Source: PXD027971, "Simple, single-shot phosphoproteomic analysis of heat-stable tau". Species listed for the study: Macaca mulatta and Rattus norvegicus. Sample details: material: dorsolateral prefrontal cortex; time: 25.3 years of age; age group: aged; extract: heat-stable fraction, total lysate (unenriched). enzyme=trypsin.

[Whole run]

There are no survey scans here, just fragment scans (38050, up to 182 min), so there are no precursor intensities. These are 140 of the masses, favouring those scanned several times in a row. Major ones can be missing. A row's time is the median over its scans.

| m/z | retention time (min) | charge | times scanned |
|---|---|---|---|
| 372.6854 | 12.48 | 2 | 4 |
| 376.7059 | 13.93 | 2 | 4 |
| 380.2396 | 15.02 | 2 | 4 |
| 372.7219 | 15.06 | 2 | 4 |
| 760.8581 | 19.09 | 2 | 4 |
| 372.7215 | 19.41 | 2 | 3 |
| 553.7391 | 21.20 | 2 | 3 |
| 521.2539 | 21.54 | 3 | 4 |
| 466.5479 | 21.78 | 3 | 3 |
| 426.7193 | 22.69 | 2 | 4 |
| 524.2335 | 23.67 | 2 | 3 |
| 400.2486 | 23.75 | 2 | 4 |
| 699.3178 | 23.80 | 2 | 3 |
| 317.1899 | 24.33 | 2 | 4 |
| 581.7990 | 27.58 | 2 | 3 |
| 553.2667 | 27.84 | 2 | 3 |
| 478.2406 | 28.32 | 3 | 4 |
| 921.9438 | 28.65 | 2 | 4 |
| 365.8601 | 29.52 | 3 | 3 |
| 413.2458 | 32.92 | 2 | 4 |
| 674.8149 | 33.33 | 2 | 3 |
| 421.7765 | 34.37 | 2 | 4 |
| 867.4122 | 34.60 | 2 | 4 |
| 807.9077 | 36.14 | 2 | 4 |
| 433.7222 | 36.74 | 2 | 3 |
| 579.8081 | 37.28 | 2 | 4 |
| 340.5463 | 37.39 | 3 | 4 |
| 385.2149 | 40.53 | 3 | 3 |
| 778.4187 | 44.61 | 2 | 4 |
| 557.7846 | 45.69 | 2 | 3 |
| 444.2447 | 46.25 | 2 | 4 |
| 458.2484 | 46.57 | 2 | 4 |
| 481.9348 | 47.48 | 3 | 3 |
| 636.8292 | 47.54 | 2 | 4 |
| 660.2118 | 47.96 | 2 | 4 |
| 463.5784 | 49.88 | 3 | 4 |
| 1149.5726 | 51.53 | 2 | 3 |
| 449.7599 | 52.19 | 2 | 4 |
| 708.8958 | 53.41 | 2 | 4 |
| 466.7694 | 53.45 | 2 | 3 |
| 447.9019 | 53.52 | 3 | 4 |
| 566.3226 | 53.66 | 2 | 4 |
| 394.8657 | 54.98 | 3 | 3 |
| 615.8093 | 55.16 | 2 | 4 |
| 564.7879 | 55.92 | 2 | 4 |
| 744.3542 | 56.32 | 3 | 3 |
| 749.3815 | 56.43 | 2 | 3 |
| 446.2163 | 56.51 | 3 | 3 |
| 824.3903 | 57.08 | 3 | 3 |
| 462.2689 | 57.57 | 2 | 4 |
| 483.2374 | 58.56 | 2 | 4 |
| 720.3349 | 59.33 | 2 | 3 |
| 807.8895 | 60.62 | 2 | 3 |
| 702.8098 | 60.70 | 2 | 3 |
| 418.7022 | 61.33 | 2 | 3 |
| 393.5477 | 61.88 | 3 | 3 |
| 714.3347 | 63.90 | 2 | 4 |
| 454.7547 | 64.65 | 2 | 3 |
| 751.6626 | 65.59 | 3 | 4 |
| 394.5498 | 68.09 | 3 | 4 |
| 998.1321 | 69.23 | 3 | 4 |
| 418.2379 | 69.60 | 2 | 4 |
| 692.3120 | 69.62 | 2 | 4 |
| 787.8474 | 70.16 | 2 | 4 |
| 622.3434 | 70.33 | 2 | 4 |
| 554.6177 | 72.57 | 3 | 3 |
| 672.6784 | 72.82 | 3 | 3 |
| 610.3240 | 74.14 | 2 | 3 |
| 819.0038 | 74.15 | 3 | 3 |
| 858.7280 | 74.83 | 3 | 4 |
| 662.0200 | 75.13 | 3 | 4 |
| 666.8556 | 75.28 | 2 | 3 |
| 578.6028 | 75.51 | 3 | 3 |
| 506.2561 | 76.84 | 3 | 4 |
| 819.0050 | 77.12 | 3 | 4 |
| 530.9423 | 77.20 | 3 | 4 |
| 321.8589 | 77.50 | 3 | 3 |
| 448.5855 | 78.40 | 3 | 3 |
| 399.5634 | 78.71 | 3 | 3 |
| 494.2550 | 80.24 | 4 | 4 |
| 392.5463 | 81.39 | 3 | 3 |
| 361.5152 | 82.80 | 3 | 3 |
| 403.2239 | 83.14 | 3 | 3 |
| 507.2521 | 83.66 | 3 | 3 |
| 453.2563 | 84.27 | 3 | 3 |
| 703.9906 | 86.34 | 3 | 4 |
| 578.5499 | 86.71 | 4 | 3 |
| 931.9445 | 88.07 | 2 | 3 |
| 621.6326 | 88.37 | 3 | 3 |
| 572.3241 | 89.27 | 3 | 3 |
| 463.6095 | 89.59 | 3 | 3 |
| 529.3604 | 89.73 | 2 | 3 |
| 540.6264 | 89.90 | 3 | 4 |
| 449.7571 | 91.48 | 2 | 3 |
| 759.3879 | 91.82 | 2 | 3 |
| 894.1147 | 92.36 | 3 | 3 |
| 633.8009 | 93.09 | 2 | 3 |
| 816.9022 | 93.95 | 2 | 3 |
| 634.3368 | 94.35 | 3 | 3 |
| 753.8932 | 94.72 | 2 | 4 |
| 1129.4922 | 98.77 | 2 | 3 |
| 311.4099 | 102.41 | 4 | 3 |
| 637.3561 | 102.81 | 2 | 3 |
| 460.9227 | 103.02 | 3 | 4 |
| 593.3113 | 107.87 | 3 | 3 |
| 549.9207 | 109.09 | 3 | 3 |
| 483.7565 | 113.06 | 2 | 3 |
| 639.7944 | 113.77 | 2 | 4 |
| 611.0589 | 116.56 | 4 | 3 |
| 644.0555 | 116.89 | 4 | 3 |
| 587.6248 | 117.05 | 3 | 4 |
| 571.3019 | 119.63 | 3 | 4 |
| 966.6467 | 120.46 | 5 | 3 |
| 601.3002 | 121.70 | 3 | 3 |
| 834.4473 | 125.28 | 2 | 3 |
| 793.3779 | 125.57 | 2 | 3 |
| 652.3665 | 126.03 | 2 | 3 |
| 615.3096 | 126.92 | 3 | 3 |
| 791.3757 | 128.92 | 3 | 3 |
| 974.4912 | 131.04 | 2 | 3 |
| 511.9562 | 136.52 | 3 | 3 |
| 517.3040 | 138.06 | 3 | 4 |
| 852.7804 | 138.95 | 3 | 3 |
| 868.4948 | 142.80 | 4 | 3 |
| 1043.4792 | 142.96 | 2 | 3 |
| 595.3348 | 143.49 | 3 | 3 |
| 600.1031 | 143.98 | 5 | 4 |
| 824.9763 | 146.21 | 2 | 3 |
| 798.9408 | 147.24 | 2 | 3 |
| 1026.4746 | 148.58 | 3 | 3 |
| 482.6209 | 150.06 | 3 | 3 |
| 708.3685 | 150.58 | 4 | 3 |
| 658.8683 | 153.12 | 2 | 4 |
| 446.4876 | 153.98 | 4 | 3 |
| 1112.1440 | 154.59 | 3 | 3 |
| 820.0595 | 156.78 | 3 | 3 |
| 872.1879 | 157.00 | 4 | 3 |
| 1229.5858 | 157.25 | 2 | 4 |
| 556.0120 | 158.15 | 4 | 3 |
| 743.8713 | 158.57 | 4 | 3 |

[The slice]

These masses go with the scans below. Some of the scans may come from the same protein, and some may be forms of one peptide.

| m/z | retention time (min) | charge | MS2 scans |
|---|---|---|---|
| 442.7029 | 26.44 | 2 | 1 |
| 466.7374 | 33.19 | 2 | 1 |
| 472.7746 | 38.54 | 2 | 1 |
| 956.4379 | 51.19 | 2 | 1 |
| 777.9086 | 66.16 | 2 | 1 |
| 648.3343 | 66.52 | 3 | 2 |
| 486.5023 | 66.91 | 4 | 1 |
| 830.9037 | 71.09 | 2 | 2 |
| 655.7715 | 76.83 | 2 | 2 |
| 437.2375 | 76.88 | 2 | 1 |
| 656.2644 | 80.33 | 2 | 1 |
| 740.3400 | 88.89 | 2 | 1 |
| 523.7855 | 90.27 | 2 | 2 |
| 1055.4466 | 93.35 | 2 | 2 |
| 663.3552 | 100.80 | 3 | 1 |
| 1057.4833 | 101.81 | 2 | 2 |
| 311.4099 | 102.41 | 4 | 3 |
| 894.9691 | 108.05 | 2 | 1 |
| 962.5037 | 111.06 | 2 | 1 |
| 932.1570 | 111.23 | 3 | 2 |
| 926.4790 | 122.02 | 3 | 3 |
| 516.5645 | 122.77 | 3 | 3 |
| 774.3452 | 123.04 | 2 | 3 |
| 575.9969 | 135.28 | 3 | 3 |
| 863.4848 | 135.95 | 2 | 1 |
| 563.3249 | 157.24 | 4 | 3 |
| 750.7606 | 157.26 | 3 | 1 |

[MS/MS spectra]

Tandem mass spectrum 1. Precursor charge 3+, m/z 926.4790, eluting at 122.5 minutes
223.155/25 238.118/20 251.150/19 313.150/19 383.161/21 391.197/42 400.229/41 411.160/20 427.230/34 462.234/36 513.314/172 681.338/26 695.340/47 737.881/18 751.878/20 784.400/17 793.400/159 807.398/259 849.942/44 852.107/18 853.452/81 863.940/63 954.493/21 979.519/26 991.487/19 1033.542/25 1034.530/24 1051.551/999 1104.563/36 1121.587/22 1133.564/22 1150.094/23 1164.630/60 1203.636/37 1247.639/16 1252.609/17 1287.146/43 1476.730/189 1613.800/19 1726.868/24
Annotation: 400.229 is y3, 513.314 is y4, 853.452 is y7, 427.230 is y7^2+, 954.493 is y8, 1051.551 is y9, 1164.630 is y10, 991.487 is b10, 1104.563 is b11, 1203.636 is b12, 1476.730 is b15, 1613.800 is b16, 807.398 is b16^2+, 1726.868 is b17, 863.940 is b17^2+, 1033.542 is y9-18, 1034.530 is y9-17, 391.197 is b4-18, 462.234 is b5-18, 223.155 is internal-HI-28, 251.150 is internal-HI, 313.150 is internal-PSAG, 411.160 is internal-TGDH
Sequence: (pyro)-QLPSAGPDKNLVTGDHIPTPQDLPQR [strong, 90%]

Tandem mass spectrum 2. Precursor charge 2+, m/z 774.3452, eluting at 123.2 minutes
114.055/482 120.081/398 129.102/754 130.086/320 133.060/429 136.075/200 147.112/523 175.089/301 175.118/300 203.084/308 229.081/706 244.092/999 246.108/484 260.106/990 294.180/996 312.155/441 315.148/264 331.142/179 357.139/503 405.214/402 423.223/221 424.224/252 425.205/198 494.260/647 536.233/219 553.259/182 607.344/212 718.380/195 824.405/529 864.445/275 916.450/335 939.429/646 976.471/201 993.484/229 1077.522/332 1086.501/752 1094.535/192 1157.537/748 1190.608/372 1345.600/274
Annotation: 175.118 is y1, 824.405 is y6, 939.429 is y7, 1086.501 is y8, 1157.537 is y9, 1345.600 is y11, 203.084 is b2, 260.106 is b3, 175.089 is a2, 331.142 is internal-AGMA, 120.081 is Imm-F
Sequence: MAGMAFDFENMKR [very strong, 99%]

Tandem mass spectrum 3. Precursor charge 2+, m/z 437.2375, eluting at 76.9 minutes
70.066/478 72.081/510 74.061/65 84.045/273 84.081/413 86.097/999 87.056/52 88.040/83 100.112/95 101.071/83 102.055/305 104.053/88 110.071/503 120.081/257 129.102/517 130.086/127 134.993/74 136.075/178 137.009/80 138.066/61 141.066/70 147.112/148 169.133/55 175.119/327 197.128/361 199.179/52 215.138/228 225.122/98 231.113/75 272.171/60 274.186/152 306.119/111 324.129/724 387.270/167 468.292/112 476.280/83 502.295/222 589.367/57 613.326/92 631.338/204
Annotation: 175.119 is y1, 274.186 is y2, 387.270 is y3, 502.295 is y4, 631.338 is y5, 613.326 is y5-18, 225.122 is b2-18, 102.055 is a1, 215.138 is a2, 72.081 is Imm-V, 84.045 is Imm-E-18, 86.097 is Imm-L/I, 88.040 is Imm-D
Sequence: ELEDLVR [very strong, 99%]

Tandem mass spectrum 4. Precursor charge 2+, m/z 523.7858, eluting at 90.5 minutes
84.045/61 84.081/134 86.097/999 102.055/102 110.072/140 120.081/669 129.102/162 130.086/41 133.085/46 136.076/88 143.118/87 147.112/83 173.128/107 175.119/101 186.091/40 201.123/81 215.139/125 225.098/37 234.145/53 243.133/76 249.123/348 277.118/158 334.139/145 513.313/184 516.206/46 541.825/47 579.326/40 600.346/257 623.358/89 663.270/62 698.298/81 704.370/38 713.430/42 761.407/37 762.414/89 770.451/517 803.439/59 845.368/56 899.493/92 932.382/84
Annotation: 175.119 is y1, 513.313 is y4, 600.346 is y5, 713.430 is y6, 770.451 is y7, 899.493 is y8, 277.118 is b2, 334.139 is b3, 249.123 is a2, 173.128 is internal-LS-28, 201.123 is internal-LS, 84.045 is Imm-E-18, 86.097 is Imm-L/I, 102.055 is Imm-E, 120.081 is Imm-F
Sequence: FEGLSPLQR [very strong, 99%]

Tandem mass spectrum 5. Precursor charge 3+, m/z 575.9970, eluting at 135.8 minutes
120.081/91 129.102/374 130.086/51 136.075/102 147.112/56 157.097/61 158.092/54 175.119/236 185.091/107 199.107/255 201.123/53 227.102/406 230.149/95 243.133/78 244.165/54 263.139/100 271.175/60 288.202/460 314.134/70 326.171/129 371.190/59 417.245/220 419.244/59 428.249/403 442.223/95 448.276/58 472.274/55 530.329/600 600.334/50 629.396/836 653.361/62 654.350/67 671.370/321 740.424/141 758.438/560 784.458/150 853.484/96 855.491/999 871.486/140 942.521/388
Annotation: 175.119 is y1, 288.202 is y2, 417.245 is y3, 530.329 is y4, 629.396 is y5, 758.438 is y6, 855.491 is y7, 428.249 is y7^2+, 942.521 is y8, 230.149 is b2, 472.274 is b4, 600.334 is b5, 671.370 is b6, 784.458 is b7, 871.486 is b8, 158.092 is y1-17, 271.175 is y2-17, 740.424 is y6-18, 419.244 is y7-18^2+, 653.361 is b6-18, 654.350 is b6-17, 157.097 is internal-SP-28, 185.091 is internal-SP, 199.107 is internal-PE-28, 201.123 is internal-LS, 227.102 is internal-PE, 243.133 is internal-LE, 314.134 is internal-SPE, 326.171 is internal-PEV, 371.190 is internal-LEQ
Sequence: TKLEQALSPEVLELR [very strong, 98%]

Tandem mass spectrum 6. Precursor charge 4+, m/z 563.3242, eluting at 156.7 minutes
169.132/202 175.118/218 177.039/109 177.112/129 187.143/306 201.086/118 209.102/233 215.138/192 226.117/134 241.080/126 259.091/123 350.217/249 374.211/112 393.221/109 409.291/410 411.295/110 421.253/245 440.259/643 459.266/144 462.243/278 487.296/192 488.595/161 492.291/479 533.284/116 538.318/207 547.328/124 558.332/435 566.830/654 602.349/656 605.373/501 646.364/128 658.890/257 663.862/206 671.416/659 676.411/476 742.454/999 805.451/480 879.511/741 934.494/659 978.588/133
Annotation: 175.118 is y1, 374.211 is y3, 487.296 is y4, 558.332 is y5, 671.416 is y6, 742.454 is y7, 879.511 is y8, 440.259 is y8^2+, 978.588 is y9, 538.318 is y10^2+, 566.830 is y11^2+, 602.349 is y12^2+, 658.890 is y13^2+, 350.217 is b3, 421.253 is b4, 492.291 is b5, 605.373 is b6, 676.411 is b7, 805.451 is b8, 934.494 is b9, 201.086 is internal-AE, 209.102 is internal-HA, 226.117 is internal-AGP, 241.080 is internal-EE-18, 259.091 is internal-EE, 393.221 is internal-HAAL
Sequence: LVHAALAEELAGPVHALAIQAR [very strong, 99%]

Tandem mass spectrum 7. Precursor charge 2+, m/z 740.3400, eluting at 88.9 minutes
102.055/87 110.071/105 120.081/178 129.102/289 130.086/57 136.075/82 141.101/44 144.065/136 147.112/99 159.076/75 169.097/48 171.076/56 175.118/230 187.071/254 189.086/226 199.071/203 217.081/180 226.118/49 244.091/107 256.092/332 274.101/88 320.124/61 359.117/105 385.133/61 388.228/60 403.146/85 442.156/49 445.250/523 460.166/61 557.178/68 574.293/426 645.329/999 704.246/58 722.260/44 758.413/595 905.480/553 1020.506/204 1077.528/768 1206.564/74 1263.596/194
Annotation: 175.118 is y1, 388.228 is y4, 445.250 is y5, 574.293 is y6, 645.329 is y7, 758.413 is y8, 905.480 is y9, 1020.506 is y10, 1077.528 is y11, 1206.564 is y12, 1263.596 is y13, 217.081 is b2, 274.101 is b3, 403.146 is b4, 460.166 is b5, 722.260 is b7, 199.071 is b2-18, 256.092 is b3-18, 385.133 is b4-18, 442.156 is b5-18, 557.178 is b6-18, 704.246 is b7-18, 189.086 is a2, 159.076 is internal-TG, 187.071 is internal-GE, 244.091 is internal-GEG, 320.124 is internal-GDF, 359.117 is internal-GEGD, 102.055 is Imm-E, 120.081 is Imm-F
Sequence: DTGEGDFLAEGGGVR [very strong, 99%]

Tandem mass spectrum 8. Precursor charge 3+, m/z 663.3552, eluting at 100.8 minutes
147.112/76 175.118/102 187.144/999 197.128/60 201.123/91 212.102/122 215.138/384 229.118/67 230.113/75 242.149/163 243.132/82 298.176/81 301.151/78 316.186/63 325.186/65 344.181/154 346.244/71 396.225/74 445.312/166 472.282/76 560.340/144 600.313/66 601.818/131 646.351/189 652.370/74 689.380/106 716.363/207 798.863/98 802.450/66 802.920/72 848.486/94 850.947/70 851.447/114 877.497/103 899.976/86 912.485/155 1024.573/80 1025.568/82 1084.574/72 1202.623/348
Annotation: 147.112 is y1, 346.244 is y3, 445.312 is y4, 560.340 is y5, 689.380 is y6, 215.138 is b2, 316.186 is b3, 201.123 is y2-17, 197.128 is b2-18, 298.176 is b3-18, 187.144 is a2, 229.118 is internal-EV, 243.132 is internal-LE, 344.181 is internal-TLE
Sequence: TITLEVKPSDTNEDVKAK [strong, 90%]

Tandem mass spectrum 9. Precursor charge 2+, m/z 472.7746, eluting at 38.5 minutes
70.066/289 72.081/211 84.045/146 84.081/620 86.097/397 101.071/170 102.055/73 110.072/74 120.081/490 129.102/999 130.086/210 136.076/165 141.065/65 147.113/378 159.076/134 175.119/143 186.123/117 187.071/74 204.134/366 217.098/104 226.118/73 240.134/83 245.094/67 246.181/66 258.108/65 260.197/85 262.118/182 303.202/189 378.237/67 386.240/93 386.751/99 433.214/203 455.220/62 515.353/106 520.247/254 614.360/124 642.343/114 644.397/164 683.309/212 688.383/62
Annotation: 147.113 is y1, 204.134 is y2, 303.202 is y3, 515.353 is y5, 644.397 is y6, 386.751 is y7^2+, 642.343 is b6, 129.102 is y1-18, 130.086 is y1-17, 186.123 is y2-18, 378.237 is y7-17^2+, 72.081 is Imm-V, 84.045 is Imm-E-18, 84.081 is Imm-K-17, 86.097 is Imm-L/I, 102.055 is Imm-E
Sequence: GDKELVVGK [very strong, 99%]

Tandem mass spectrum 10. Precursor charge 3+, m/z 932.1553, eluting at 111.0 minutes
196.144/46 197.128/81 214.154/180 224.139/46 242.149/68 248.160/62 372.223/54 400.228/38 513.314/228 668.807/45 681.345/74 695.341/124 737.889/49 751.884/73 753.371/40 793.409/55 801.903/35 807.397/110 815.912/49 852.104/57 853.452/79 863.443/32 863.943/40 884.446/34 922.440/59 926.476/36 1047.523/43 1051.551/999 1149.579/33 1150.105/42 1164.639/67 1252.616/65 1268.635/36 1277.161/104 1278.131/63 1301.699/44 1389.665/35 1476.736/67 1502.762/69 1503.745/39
Compared with scan 1, the neutral mass is about 17.03 Da heavier. Shared peaks include that scan's y3, y4, y7, y9 and y10. Shifted by that mass, divided by the ion's charge: scan 1's b16^2+ to 815.912.
Annotation: 400.228 is y3, 513.314 is y4, 853.452 is y7, 1051.551 is y9, 1164.639 is y10, 1301.699 is y11, 1149.579 is y21^2+, 1277.161 is y24^2+, 242.149 is b2, 815.912 is b16^2+, 1268.635 is y24-17^2+, 224.139 is b2-18, 681.345 is b14-17^2+, 1476.736 is b15-17, 807.397 is b16-17^2+, 863.443 is b17-18^2+, 863.943 is b17-17^2+, 214.154 is a2, 926.476 is precursor-17^3+
Sequence: QLPSAGPDKNLVTGDHIPTPQDLPQR [strong, 90%]

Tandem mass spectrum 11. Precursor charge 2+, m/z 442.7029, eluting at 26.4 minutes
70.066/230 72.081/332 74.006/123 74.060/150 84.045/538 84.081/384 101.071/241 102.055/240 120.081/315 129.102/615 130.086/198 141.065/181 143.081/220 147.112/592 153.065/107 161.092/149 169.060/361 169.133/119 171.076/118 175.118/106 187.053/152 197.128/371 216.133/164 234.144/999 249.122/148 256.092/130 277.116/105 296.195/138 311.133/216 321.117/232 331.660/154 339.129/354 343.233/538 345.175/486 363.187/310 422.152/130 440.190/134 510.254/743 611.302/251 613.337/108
Annotation: 147.112 is y1, 234.144 is y2, 363.187 is y3, 510.254 is y4, 611.302 is y5, 129.102 is y1-18, 130.086 is y1-17, 216.133 is y2-18, 345.175 is y3-18, 169.060 is b2-18, 256.092 is b3-18, 102.055 is a1, 249.122 is internal-TF, 277.116 is internal-FE, 74.060 is Imm-T, 84.045 is Imm-E-18, 84.081 is Imm-K-17, 120.081 is Imm-F
Sequence: EGSTFESK [very strong, 99%]

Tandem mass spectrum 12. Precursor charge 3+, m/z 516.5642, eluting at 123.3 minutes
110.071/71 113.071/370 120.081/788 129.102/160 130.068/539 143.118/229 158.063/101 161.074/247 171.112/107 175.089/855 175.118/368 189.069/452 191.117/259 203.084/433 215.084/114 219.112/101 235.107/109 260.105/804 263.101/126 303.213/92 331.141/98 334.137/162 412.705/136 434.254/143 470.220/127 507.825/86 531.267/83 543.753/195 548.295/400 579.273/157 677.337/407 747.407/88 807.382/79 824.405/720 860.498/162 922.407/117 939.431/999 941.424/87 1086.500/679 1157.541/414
The same neutral mass as scan 2, at another charge and at about the same time. Shared peaks include scan 2's b2, b3, y1, y6, y7, y8 and y9.
Annotation: 175.118 is y1, 303.213 is y2, 434.254 is y3, 548.295 is y4, 677.337 is y5, 824.405 is y6, 412.705 is y6^2+, 939.431 is y7, 470.220 is y7^2+, 1086.500 is y8, 543.753 is y8^2+, 1157.541 is y9, 579.273 is y9^2+, 203.084 is b2, 260.105 is b3, 531.267 is y4-17, 807.382 is y6-17, 922.407 is y7-17, 175.089 is a2, 161.074 is internal-GM-28, 189.069 is internal-GM, 191.117 is internal-AF-28, 219.112 is internal-AF, 235.107 is internal-FD-28, 263.101 is internal-FD, 331.141 is internal-AGMA, 334.137 is internal-AFD, 120.081 is Imm-F
Sequence: MAGMAFDFENMKR [very strong, 99%]

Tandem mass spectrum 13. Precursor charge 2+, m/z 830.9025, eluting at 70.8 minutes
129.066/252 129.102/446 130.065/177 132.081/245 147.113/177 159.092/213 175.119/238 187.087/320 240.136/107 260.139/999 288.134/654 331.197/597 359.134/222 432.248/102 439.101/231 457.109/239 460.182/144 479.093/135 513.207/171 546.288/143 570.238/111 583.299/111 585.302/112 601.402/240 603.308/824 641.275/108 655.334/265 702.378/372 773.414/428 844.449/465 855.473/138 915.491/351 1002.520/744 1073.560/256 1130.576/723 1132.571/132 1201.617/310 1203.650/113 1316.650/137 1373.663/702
Annotation: 147.113 is y1, 331.197 is y3, 432.248 is y4, 546.288 is y6, 603.308 is y7, 702.378 is y8, 773.414 is y9, 844.449 is y10, 915.491 is y11, 1002.520 is y12, 1073.560 is y13, 1130.576 is y14, 1201.617 is y15, 1316.650 is y16, 1373.663 is y17, 288.134 is b2, 460.182 is b4, 129.102 is y1-18, 585.302 is y7-18, 513.207 is b5-18, 260.139 is a2, 129.066 is internal-AG, 359.134 is internal-WGD, 159.092 is Imm-W
Sequence: TWGDAGASAAAVGGGTPSK [very strong, 99%]

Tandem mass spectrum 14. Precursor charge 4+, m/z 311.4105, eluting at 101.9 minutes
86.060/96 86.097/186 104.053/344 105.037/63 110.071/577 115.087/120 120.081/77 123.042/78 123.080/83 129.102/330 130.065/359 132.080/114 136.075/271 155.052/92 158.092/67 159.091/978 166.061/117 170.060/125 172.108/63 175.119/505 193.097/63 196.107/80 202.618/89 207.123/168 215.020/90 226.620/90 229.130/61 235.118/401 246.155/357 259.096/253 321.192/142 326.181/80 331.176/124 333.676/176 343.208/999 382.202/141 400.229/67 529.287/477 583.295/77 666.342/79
Annotation: 175.119 is y1, 246.155 is y2, 343.208 is y3, 172.108 is y3^2+, 529.287 is y4, 666.342 is y5, 333.676 is y5^2+, 382.202 is y6^2+, 158.092 is y1-17, 229.130 is y2-17, 326.181 is y3-17, 207.123 is internal-PH-28, 235.118 is internal-PH, 104.053 is Imm-M, 110.071 is Imm-H, 136.075 is Imm-Y, 159.091 is Imm-W
Sequence: MKGYPHWPAR [very strong, 99%]

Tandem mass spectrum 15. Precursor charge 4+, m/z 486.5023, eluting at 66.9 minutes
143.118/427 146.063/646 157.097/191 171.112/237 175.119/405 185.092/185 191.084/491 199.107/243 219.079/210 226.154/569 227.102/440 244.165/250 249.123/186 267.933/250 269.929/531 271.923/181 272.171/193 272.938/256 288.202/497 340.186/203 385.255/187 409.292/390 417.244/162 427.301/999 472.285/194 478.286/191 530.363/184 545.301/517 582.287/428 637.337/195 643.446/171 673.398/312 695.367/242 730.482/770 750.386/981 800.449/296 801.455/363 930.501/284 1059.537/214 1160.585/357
Annotation: 175.119 is y1, 288.202 is y2, 417.244 is y3, 545.301 is y4, 673.398 is y5, 801.455 is y6, 930.501 is y7, 1059.537 is y8, 1160.585 is y9, 637.337 is y10^2+, 750.386 is y12^2+, 219.079 is b2, 191.084 is a2, 340.186 is internal-PEL
Sequence: MSPKPELTEEQKQEIR [very strong, 99%]

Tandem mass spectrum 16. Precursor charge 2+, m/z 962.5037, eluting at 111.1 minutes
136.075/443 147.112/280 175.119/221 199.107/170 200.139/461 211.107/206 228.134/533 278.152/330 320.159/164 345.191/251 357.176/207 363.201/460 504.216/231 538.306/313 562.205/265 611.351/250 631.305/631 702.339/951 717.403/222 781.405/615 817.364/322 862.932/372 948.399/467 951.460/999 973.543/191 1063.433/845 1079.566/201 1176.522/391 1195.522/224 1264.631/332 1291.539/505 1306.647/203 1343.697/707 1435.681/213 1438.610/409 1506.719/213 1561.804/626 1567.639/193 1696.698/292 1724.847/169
Annotation: 147.112 is y1, 278.152 is y2, 538.306 is y4, 951.460 is y9, 1264.631 is y12, 1561.804 is y15, 781.405 is y15^2+, 1724.847 is y16, 862.932 is y16^2+, 200.139 is b2, 363.201 is b3, 973.543 is b9, 345.191 is b3-18, 611.351 is internal-PSLGQK, 136.075 is Imm-Y
Sequence: AKYPSLGQKPGGSDFLMK [very strong, 99%]

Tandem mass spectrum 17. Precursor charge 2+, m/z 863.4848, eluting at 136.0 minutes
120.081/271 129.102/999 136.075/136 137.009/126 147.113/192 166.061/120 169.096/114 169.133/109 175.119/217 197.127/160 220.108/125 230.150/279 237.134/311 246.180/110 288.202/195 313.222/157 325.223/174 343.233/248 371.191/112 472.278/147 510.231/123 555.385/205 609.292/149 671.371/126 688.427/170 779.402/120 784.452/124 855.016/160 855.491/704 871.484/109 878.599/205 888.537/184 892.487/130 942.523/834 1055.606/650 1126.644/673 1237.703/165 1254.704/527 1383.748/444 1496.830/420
Same neutral mass as scan 5, at another charge and at about the same time. Shared peaks include that scan's b4, b6, b7, b8, y1, y2, y7 and y8.
Annotation: 175.119 is y1, 288.202 is y2, 855.491 is y7, 942.523 is y8, 1055.606 is y9, 1126.644 is y10, 1254.704 is y11, 1383.748 is y12, 1496.830 is y13, 230.150 is b2, 343.233 is b3, 472.278 is b4, 671.371 is b6, 784.452 is b7, 871.484 is b8, 325.223 is b3-18, 371.191 is internal-LEQ
Sequence: TKLEQALSPEVLELR [strong, 90%]

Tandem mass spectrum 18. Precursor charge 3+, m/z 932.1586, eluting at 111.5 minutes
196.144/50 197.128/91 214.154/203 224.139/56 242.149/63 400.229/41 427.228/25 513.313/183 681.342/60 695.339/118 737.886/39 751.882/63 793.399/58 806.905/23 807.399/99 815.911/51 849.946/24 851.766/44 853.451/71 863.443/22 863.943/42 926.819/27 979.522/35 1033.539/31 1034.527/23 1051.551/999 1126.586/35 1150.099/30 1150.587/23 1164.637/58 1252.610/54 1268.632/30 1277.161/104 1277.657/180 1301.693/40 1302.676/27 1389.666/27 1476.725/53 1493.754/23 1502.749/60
The same precursor as scan 10. Shared peaks include that scan's b16^2+, y3, y4, y7, y9, y10, y11 and y24^2+.
Annotation: 400.229 is y3, 513.313 is y4, 853.451 is y7, 427.228 is y7^2+, 1051.551 is y9, 1164.637 is y10, 1301.693 is y11, 1277.161 is y24^2+, 851.766 is y24^3+, 242.149 is b2, 1493.754 is b15, 815.911 is b16^2+, 1033.539 is y9-18, 1034.527 is y9-17, 1268.632 is y24-17^2+, 224.139 is b2-18, 1476.725 is b15-17, 806.905 is b16-18^2+, 807.399 is b16-17^2+, 863.443 is b17-18^2+, 863.943 is b17-17^2+, 214.154 is a2, 1277.657 is y24^2+ 13C
Sequence: QLPSAGPDKNLVTGDHIPTPQDLPQR [strong, 90%]

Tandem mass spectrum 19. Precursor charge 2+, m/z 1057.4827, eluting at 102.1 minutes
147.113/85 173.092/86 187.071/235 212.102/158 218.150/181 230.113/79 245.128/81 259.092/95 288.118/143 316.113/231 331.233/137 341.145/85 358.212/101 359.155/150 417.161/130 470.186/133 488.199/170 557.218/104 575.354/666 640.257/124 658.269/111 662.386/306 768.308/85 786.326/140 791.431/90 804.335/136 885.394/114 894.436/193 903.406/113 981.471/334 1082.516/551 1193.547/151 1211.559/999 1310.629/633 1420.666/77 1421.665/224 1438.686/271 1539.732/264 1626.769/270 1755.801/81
Annotation: none made
Sequence: unassigned

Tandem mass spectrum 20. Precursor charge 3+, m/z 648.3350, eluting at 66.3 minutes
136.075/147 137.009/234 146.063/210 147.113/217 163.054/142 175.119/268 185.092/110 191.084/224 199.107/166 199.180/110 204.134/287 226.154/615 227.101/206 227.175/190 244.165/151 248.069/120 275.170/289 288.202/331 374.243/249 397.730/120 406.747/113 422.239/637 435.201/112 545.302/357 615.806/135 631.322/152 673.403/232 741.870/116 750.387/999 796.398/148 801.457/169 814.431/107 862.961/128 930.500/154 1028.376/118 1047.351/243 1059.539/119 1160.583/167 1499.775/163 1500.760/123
The same neutral mass as scan 15, at another charge. Shared peaks include scan 15's y2, y4, y5, y6, y7, y8, y9 and y12^2+.
Annotation: 175.119 is y1, 288.202 is y2, 545.302 is y4, 673.403 is y5, 801.457 is y6, 930.500 is y7, 1059.539 is y8, 1160.583 is y9, 1499.775 is y12, 750.387 is y12^2+, 814.431 is y13^2+, 862.961 is y14^2+, 741.870 is y12-17^2+, 191.084 is a2
Sequence: MSPKPELTEEQKQEIR [very strong, 99%]

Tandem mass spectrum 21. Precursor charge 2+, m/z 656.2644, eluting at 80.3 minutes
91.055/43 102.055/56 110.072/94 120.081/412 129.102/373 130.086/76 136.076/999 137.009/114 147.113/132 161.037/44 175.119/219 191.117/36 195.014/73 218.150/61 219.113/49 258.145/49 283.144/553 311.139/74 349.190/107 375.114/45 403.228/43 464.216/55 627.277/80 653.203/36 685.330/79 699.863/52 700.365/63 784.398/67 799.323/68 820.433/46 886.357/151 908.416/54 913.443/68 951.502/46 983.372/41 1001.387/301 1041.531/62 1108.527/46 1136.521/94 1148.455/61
Annotation: 147.113 is y1, 218.150 is y2, 349.190 is y3, 464.216 is y4, 627.277 is y5, 799.323 is y7, 886.357 is y8, 1001.387 is y9, 1148.455 is y10, 311.139 is b2, 129.102 is y1-18, 130.086 is y1-17, 983.372 is y9-18, 283.144 is a2, 375.114 is internal-DSGD, 120.081 is Imm-F, 136.076 is Imm-Y
Sequence: YFDSGDYN(deam)MAK [very strong, 99%]

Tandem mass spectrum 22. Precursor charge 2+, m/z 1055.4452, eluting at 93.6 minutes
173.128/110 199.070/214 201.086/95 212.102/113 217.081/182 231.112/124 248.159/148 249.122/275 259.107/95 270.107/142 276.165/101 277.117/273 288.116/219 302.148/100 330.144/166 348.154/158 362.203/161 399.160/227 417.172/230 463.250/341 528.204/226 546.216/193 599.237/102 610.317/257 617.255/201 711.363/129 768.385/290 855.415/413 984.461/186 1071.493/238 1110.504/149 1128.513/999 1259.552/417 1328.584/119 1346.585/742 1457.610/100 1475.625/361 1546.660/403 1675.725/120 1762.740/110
Annotation: 248.159 is y2, 362.203 is y3, 463.250 is y4, 610.317 is y5, 711.363 is y6, 768.385 is y7, 855.415 is y8, 984.461 is y9, 1071.493 is y10, 1128.513 is y11, 1259.552 is y12, 1346.585 is y13, 1475.625 is y14, 1546.660 is y15, 1762.740 is y17, 277.117 is b2, 348.154 is b3, 1110.504 is y11-18, 1328.584 is y13-18, 1457.610 is y14-18, 259.107 is b2-18, 330.144 is b3-18, 417.172 is b4-18, 546.216 is b5-18, 617.255 is b6-18, 249.122 is a2, 199.070 is internal-SE-18, 201.086 is internal-EA, 217.081 is internal-SE, 270.107 is internal-ASE-18, 288.116 is internal-ASE
Sequence: EFASEAESMGSESGTFTNTK [very strong, 99%]

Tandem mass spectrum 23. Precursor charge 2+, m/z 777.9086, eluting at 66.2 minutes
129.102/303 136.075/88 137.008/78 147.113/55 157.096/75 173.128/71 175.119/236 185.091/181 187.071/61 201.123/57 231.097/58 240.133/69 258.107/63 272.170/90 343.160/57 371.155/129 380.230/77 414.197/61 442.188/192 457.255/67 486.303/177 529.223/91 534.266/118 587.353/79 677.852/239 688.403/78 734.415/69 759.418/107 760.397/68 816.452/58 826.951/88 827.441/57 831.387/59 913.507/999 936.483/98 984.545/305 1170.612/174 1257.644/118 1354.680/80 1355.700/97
Annotation: 175.119 is y1, 486.303 is y4, 587.353 is y5, 688.403 is y6, 816.452 is y7, 913.507 is y8, 457.255 is y8^2+, 984.545 is y9, 1170.612 is y11, 1257.644 is y12, 1354.680 is y13, 677.852 is y13^2+, 201.123 is b2, 173.128 is a2, 157.096 is internal-SP-28, 185.091 is internal-SP, 187.071 is internal-GE, 258.107 is internal-GEA, 371.155 is internal-PSGE
Sequence: ISPSGEAPQTTPTLR [very strong, 99%]

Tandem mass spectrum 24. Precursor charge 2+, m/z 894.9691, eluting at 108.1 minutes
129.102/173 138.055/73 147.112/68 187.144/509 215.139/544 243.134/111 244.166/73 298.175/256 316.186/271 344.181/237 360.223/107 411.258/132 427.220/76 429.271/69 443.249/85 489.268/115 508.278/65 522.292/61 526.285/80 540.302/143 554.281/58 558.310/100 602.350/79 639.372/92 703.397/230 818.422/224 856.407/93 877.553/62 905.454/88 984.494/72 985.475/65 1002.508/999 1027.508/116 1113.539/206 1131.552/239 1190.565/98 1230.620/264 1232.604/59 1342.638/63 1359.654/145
Annotation: 147.112 is y1, 360.223 is y3, 489.268 is y4, 602.350 is y5, 703.397 is y6, 818.422 is y7, 905.454 is y8, 1002.508 is y9, 1131.552 is y10, 1230.620 is y11, 1359.654 is y12, 215.139 is b2, 316.186 is b3, 429.271 is b4, 558.310 is b5, 129.102 is y1-18, 984.494 is y9-18, 985.475 is y9-17, 1113.539 is y10-18, 1342.638 is y12-17, 298.175 is b3-18, 411.258 is b4-18, 540.302 is b5-18, 639.372 is b6-18, 187.144 is a2, 243.134 is internal-LE, 344.181 is internal-TLE, 443.249 is internal-TLEV
Sequence: TITLEVEPSDTIENVK as its M+1 isotope [strong, 90%]

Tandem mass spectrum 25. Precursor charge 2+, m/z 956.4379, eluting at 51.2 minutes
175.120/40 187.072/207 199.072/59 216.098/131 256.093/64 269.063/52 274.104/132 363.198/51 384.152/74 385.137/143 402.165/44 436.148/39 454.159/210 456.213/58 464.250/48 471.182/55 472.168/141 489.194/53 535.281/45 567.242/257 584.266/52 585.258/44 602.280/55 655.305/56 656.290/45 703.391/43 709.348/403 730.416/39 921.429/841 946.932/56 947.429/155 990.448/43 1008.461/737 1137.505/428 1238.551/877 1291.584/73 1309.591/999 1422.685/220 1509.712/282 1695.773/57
Annotation: 175.120 is y1, 363.198 is y3, 464.250 is y4, 535.281 is y5, 709.348 is y7, 921.429 is y9, 1008.461 is y10, 1137.505 is y11, 1238.551 is y12, 1309.591 is y13, 655.305 is y13^2+, 1422.685 is y14, 1509.712 is y15, 1695.773 is y17, 216.098 is b2, 402.165 is b4, 489.194 is b5, 602.280 is b6, 990.448 is b10, 1291.584 is y13-18, 199.072 is b2-17, 256.093 is b3-17, 384.152 is b4-18, 385.137 is b4-17, 471.182 is b5-18, 472.168 is b5-17, 584.266 is b6-18, 585.258 is b6-17, 656.290 is b7-17, 946.932 is precursor-18^2+, 947.429 is precursor-17^2+, 187.072 is internal-GE, 274.104 is internal-SGE
Sequence: QSGESLATESPDSSATSTR as its M+1 isotope [very strong, 99%]

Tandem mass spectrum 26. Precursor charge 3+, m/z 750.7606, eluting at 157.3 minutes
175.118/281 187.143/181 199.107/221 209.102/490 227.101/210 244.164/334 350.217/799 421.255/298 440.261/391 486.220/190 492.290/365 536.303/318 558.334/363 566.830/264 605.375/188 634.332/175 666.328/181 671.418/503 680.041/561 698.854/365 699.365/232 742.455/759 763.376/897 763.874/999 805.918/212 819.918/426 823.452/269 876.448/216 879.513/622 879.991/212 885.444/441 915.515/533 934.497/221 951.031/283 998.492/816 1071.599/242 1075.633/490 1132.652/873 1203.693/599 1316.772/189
The same neutral mass as scan 6, at another charge. Recurring here: that scan's b9, y1, y5, y6, y7, y8, y8^2+ and y11^2+.
Annotation: 175.118 is y1, 558.334 is y5, 671.418 is y6, 742.455 is y7, 879.513 is y8, 440.261 is y8^2+, 1075.633 is y10, 1132.652 is y11, 566.830 is y11^2+, 1203.693 is y12, 1316.772 is y13, 823.452 is y16^2+, 879.991 is y17^2+, 915.515 is y18^2+, 951.031 is y19^2+, 680.041 is y20^3+, 350.217 is b3, 421.255 is b4, 492.290 is b5, 605.375 is b6, 934.497 is b9, 209.102 is internal-HA
Sequence: LVHAALAEELAGPVHALAIQAR [very strong, 99%]

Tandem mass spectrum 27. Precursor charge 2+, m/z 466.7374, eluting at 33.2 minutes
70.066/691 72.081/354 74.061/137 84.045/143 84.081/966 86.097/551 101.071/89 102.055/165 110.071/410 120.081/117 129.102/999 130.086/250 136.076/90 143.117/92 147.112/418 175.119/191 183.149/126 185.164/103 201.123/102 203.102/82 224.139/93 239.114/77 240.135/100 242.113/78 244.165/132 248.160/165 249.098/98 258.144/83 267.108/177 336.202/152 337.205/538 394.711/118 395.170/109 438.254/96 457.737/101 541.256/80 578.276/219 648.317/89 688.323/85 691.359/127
Annotation: 147.112 is y1, 248.160 is y2, 578.276 is y5, 691.359 is y6, 394.711 is y7^2+, 242.113 is b3, 129.102 is y1-18, 130.086 is y1-17, 70.066 is Imm-P, 74.061 is Imm-T, 84.045 is Imm-Q-17, 84.081 is Imm-K-17, 86.097 is Imm-L/I, 101.071 is Imm-Q
Sequence: SGPLSQDTK [very strong, 99%]

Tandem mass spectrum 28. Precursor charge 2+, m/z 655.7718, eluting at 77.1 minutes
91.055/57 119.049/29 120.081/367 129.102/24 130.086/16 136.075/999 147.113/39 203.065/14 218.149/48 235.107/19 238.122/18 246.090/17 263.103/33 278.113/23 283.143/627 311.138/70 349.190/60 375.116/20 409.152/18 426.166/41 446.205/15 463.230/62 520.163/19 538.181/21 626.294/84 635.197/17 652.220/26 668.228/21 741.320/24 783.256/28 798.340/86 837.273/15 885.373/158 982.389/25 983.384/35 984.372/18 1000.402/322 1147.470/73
Compared with scan 21, this peptide measures about 0.99 Da lighter. Shared peaks include scan 21's b2, y1, y2 and y3. Shifted by that mass: that scan's y4 to 463.230, y5 to 626.294, y7 to 798.340, y8 to 885.373, y9 to 1000.402.
Annotation: 147.113 is y1, 218.149 is y2, 349.190 is y3, 463.230 is y4, 626.294 is y5, 741.320 is y6, 798.340 is y7, 885.373 is y8, 1000.402 is y9, 1147.470 is y10, 311.138 is b2, 426.166 is b3, 129.102 is y1-18, 130.086 is y1-17, 446.205 is y4-17, 982.389 is y9-18, 283.143 is a2, 203.065 is internal-DS, 235.107 is internal-FD-28, 246.090 is internal-NM, 263.103 is internal-FD, 278.113 is internal-YN, 375.116 is internal-DSGD, 409.152 is internal-YNM, 120.081 is Imm-F, 136.075 is Imm-Y
Sequence: YFDSGDYNMAK [very strong, 99%]

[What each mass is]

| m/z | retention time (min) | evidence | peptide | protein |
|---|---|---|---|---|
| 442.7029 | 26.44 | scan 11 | EGSTFESK | FGA |
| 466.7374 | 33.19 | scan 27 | SGPLSQDTK | KIAA1671 (A0A1D5RCE7) |
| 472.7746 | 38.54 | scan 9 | GDKELVVGK | FGA |
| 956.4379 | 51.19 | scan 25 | QSGESLATESPDSSATSTR as its M+1 isotope | KIAA1671 (A0A1D5RCE7) |
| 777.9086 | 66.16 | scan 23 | ISPSGEAPQTTPTLR | KIAA1671 (A0A1D5RCE7) |
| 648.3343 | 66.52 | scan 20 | MSPKPELTEEQKQEIR | CETN2 |
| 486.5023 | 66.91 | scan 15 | MSPKPELTEEQKQEIR | CETN2 |
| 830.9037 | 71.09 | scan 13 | TWGDAGASAAAVGGGTPSK | PRKAR2B |
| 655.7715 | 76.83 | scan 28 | YFDSGDYNMAK | ENSA (or a close relative) |
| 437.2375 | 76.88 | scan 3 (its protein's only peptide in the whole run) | ELEDLVR | SIRT2 (rests on one peptide) |
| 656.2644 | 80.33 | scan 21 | YFDSGDYN(deam)MAK | ENSA (or a close relative) |
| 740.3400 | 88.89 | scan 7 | DTGEGDFLAEGGGVR | FGA |
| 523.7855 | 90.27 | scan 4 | FEGLSPLQR | BOLA1 |
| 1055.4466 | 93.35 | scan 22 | EFASEAESMGSESGTFTNTK | FGA |
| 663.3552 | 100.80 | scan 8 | TITLEVKPSDTNEDVKAK | Ubiquitin-ribosomal protein eL40 fusion protein (G7MJZ0) |
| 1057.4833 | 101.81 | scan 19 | unknown | - |
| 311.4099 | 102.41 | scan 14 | MKGYPHWPAR | PSIP1 (or a close relative) |
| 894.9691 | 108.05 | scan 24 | TITLEVEPSDTIENVK as its M+1 isotope | Uba52 (or a close relative) |
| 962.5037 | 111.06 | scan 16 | AKYPSLGQKPGGSDFLMK | ENSA |
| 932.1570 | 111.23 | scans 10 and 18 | QLPSAGPDKNLVTGDHIPTPQDLPQR | ENSA |
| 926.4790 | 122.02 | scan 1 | (pyro)-QLPSAGPDKNLVTGDHIPTPQDLPQR | ENSA |
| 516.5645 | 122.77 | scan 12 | MAGMAFDFENMKR | GDI1 |
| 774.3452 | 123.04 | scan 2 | MAGMAFDFENMKR | GDI1 |
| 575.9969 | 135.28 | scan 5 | TKLEQALSPEVLELR | BOLA1 |
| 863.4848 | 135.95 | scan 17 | TKLEQALSPEVLELR | BOLA1 |
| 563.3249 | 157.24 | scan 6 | LVHAALAEELAGPVHALAIQAR | BOLA1 |
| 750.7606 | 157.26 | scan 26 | LVHAALAEELAGPVHALAIQAR | BOLA1 |

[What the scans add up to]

- Scans 1, 10, 16, 18, 21 and 28: 3 peptides of Alpha-endosulfine (ENSA, A0A1D5QWW1). These scans cover residues 39-56, 64-74 and 81-106 of its 159 residues. 1 of the peptides could also come from a close relative.
- Scans 4, 5, 6, 17 and 26: 3 peptides of BolA-like protein 1 (BOLA1, F7FGU2). These scans cover residues 38-52, 77-85 and 88-109 of its 137 residues.
- Scans 7, 9, 11 and 22: 4 peptides of Fibrinogen alpha chain (FGA, F6UZ60). These scans cover residues 48-62, 504-512, 601-620 and 654-661 of its 928 residues.
- Scans 23, 25 and 27: 3 peptides of KIAA1671 (KIAA1671, A0A1D5RCE7). These scans cover residues 196-204, 1160-1174 and 1556-1574 of its 1816 residues.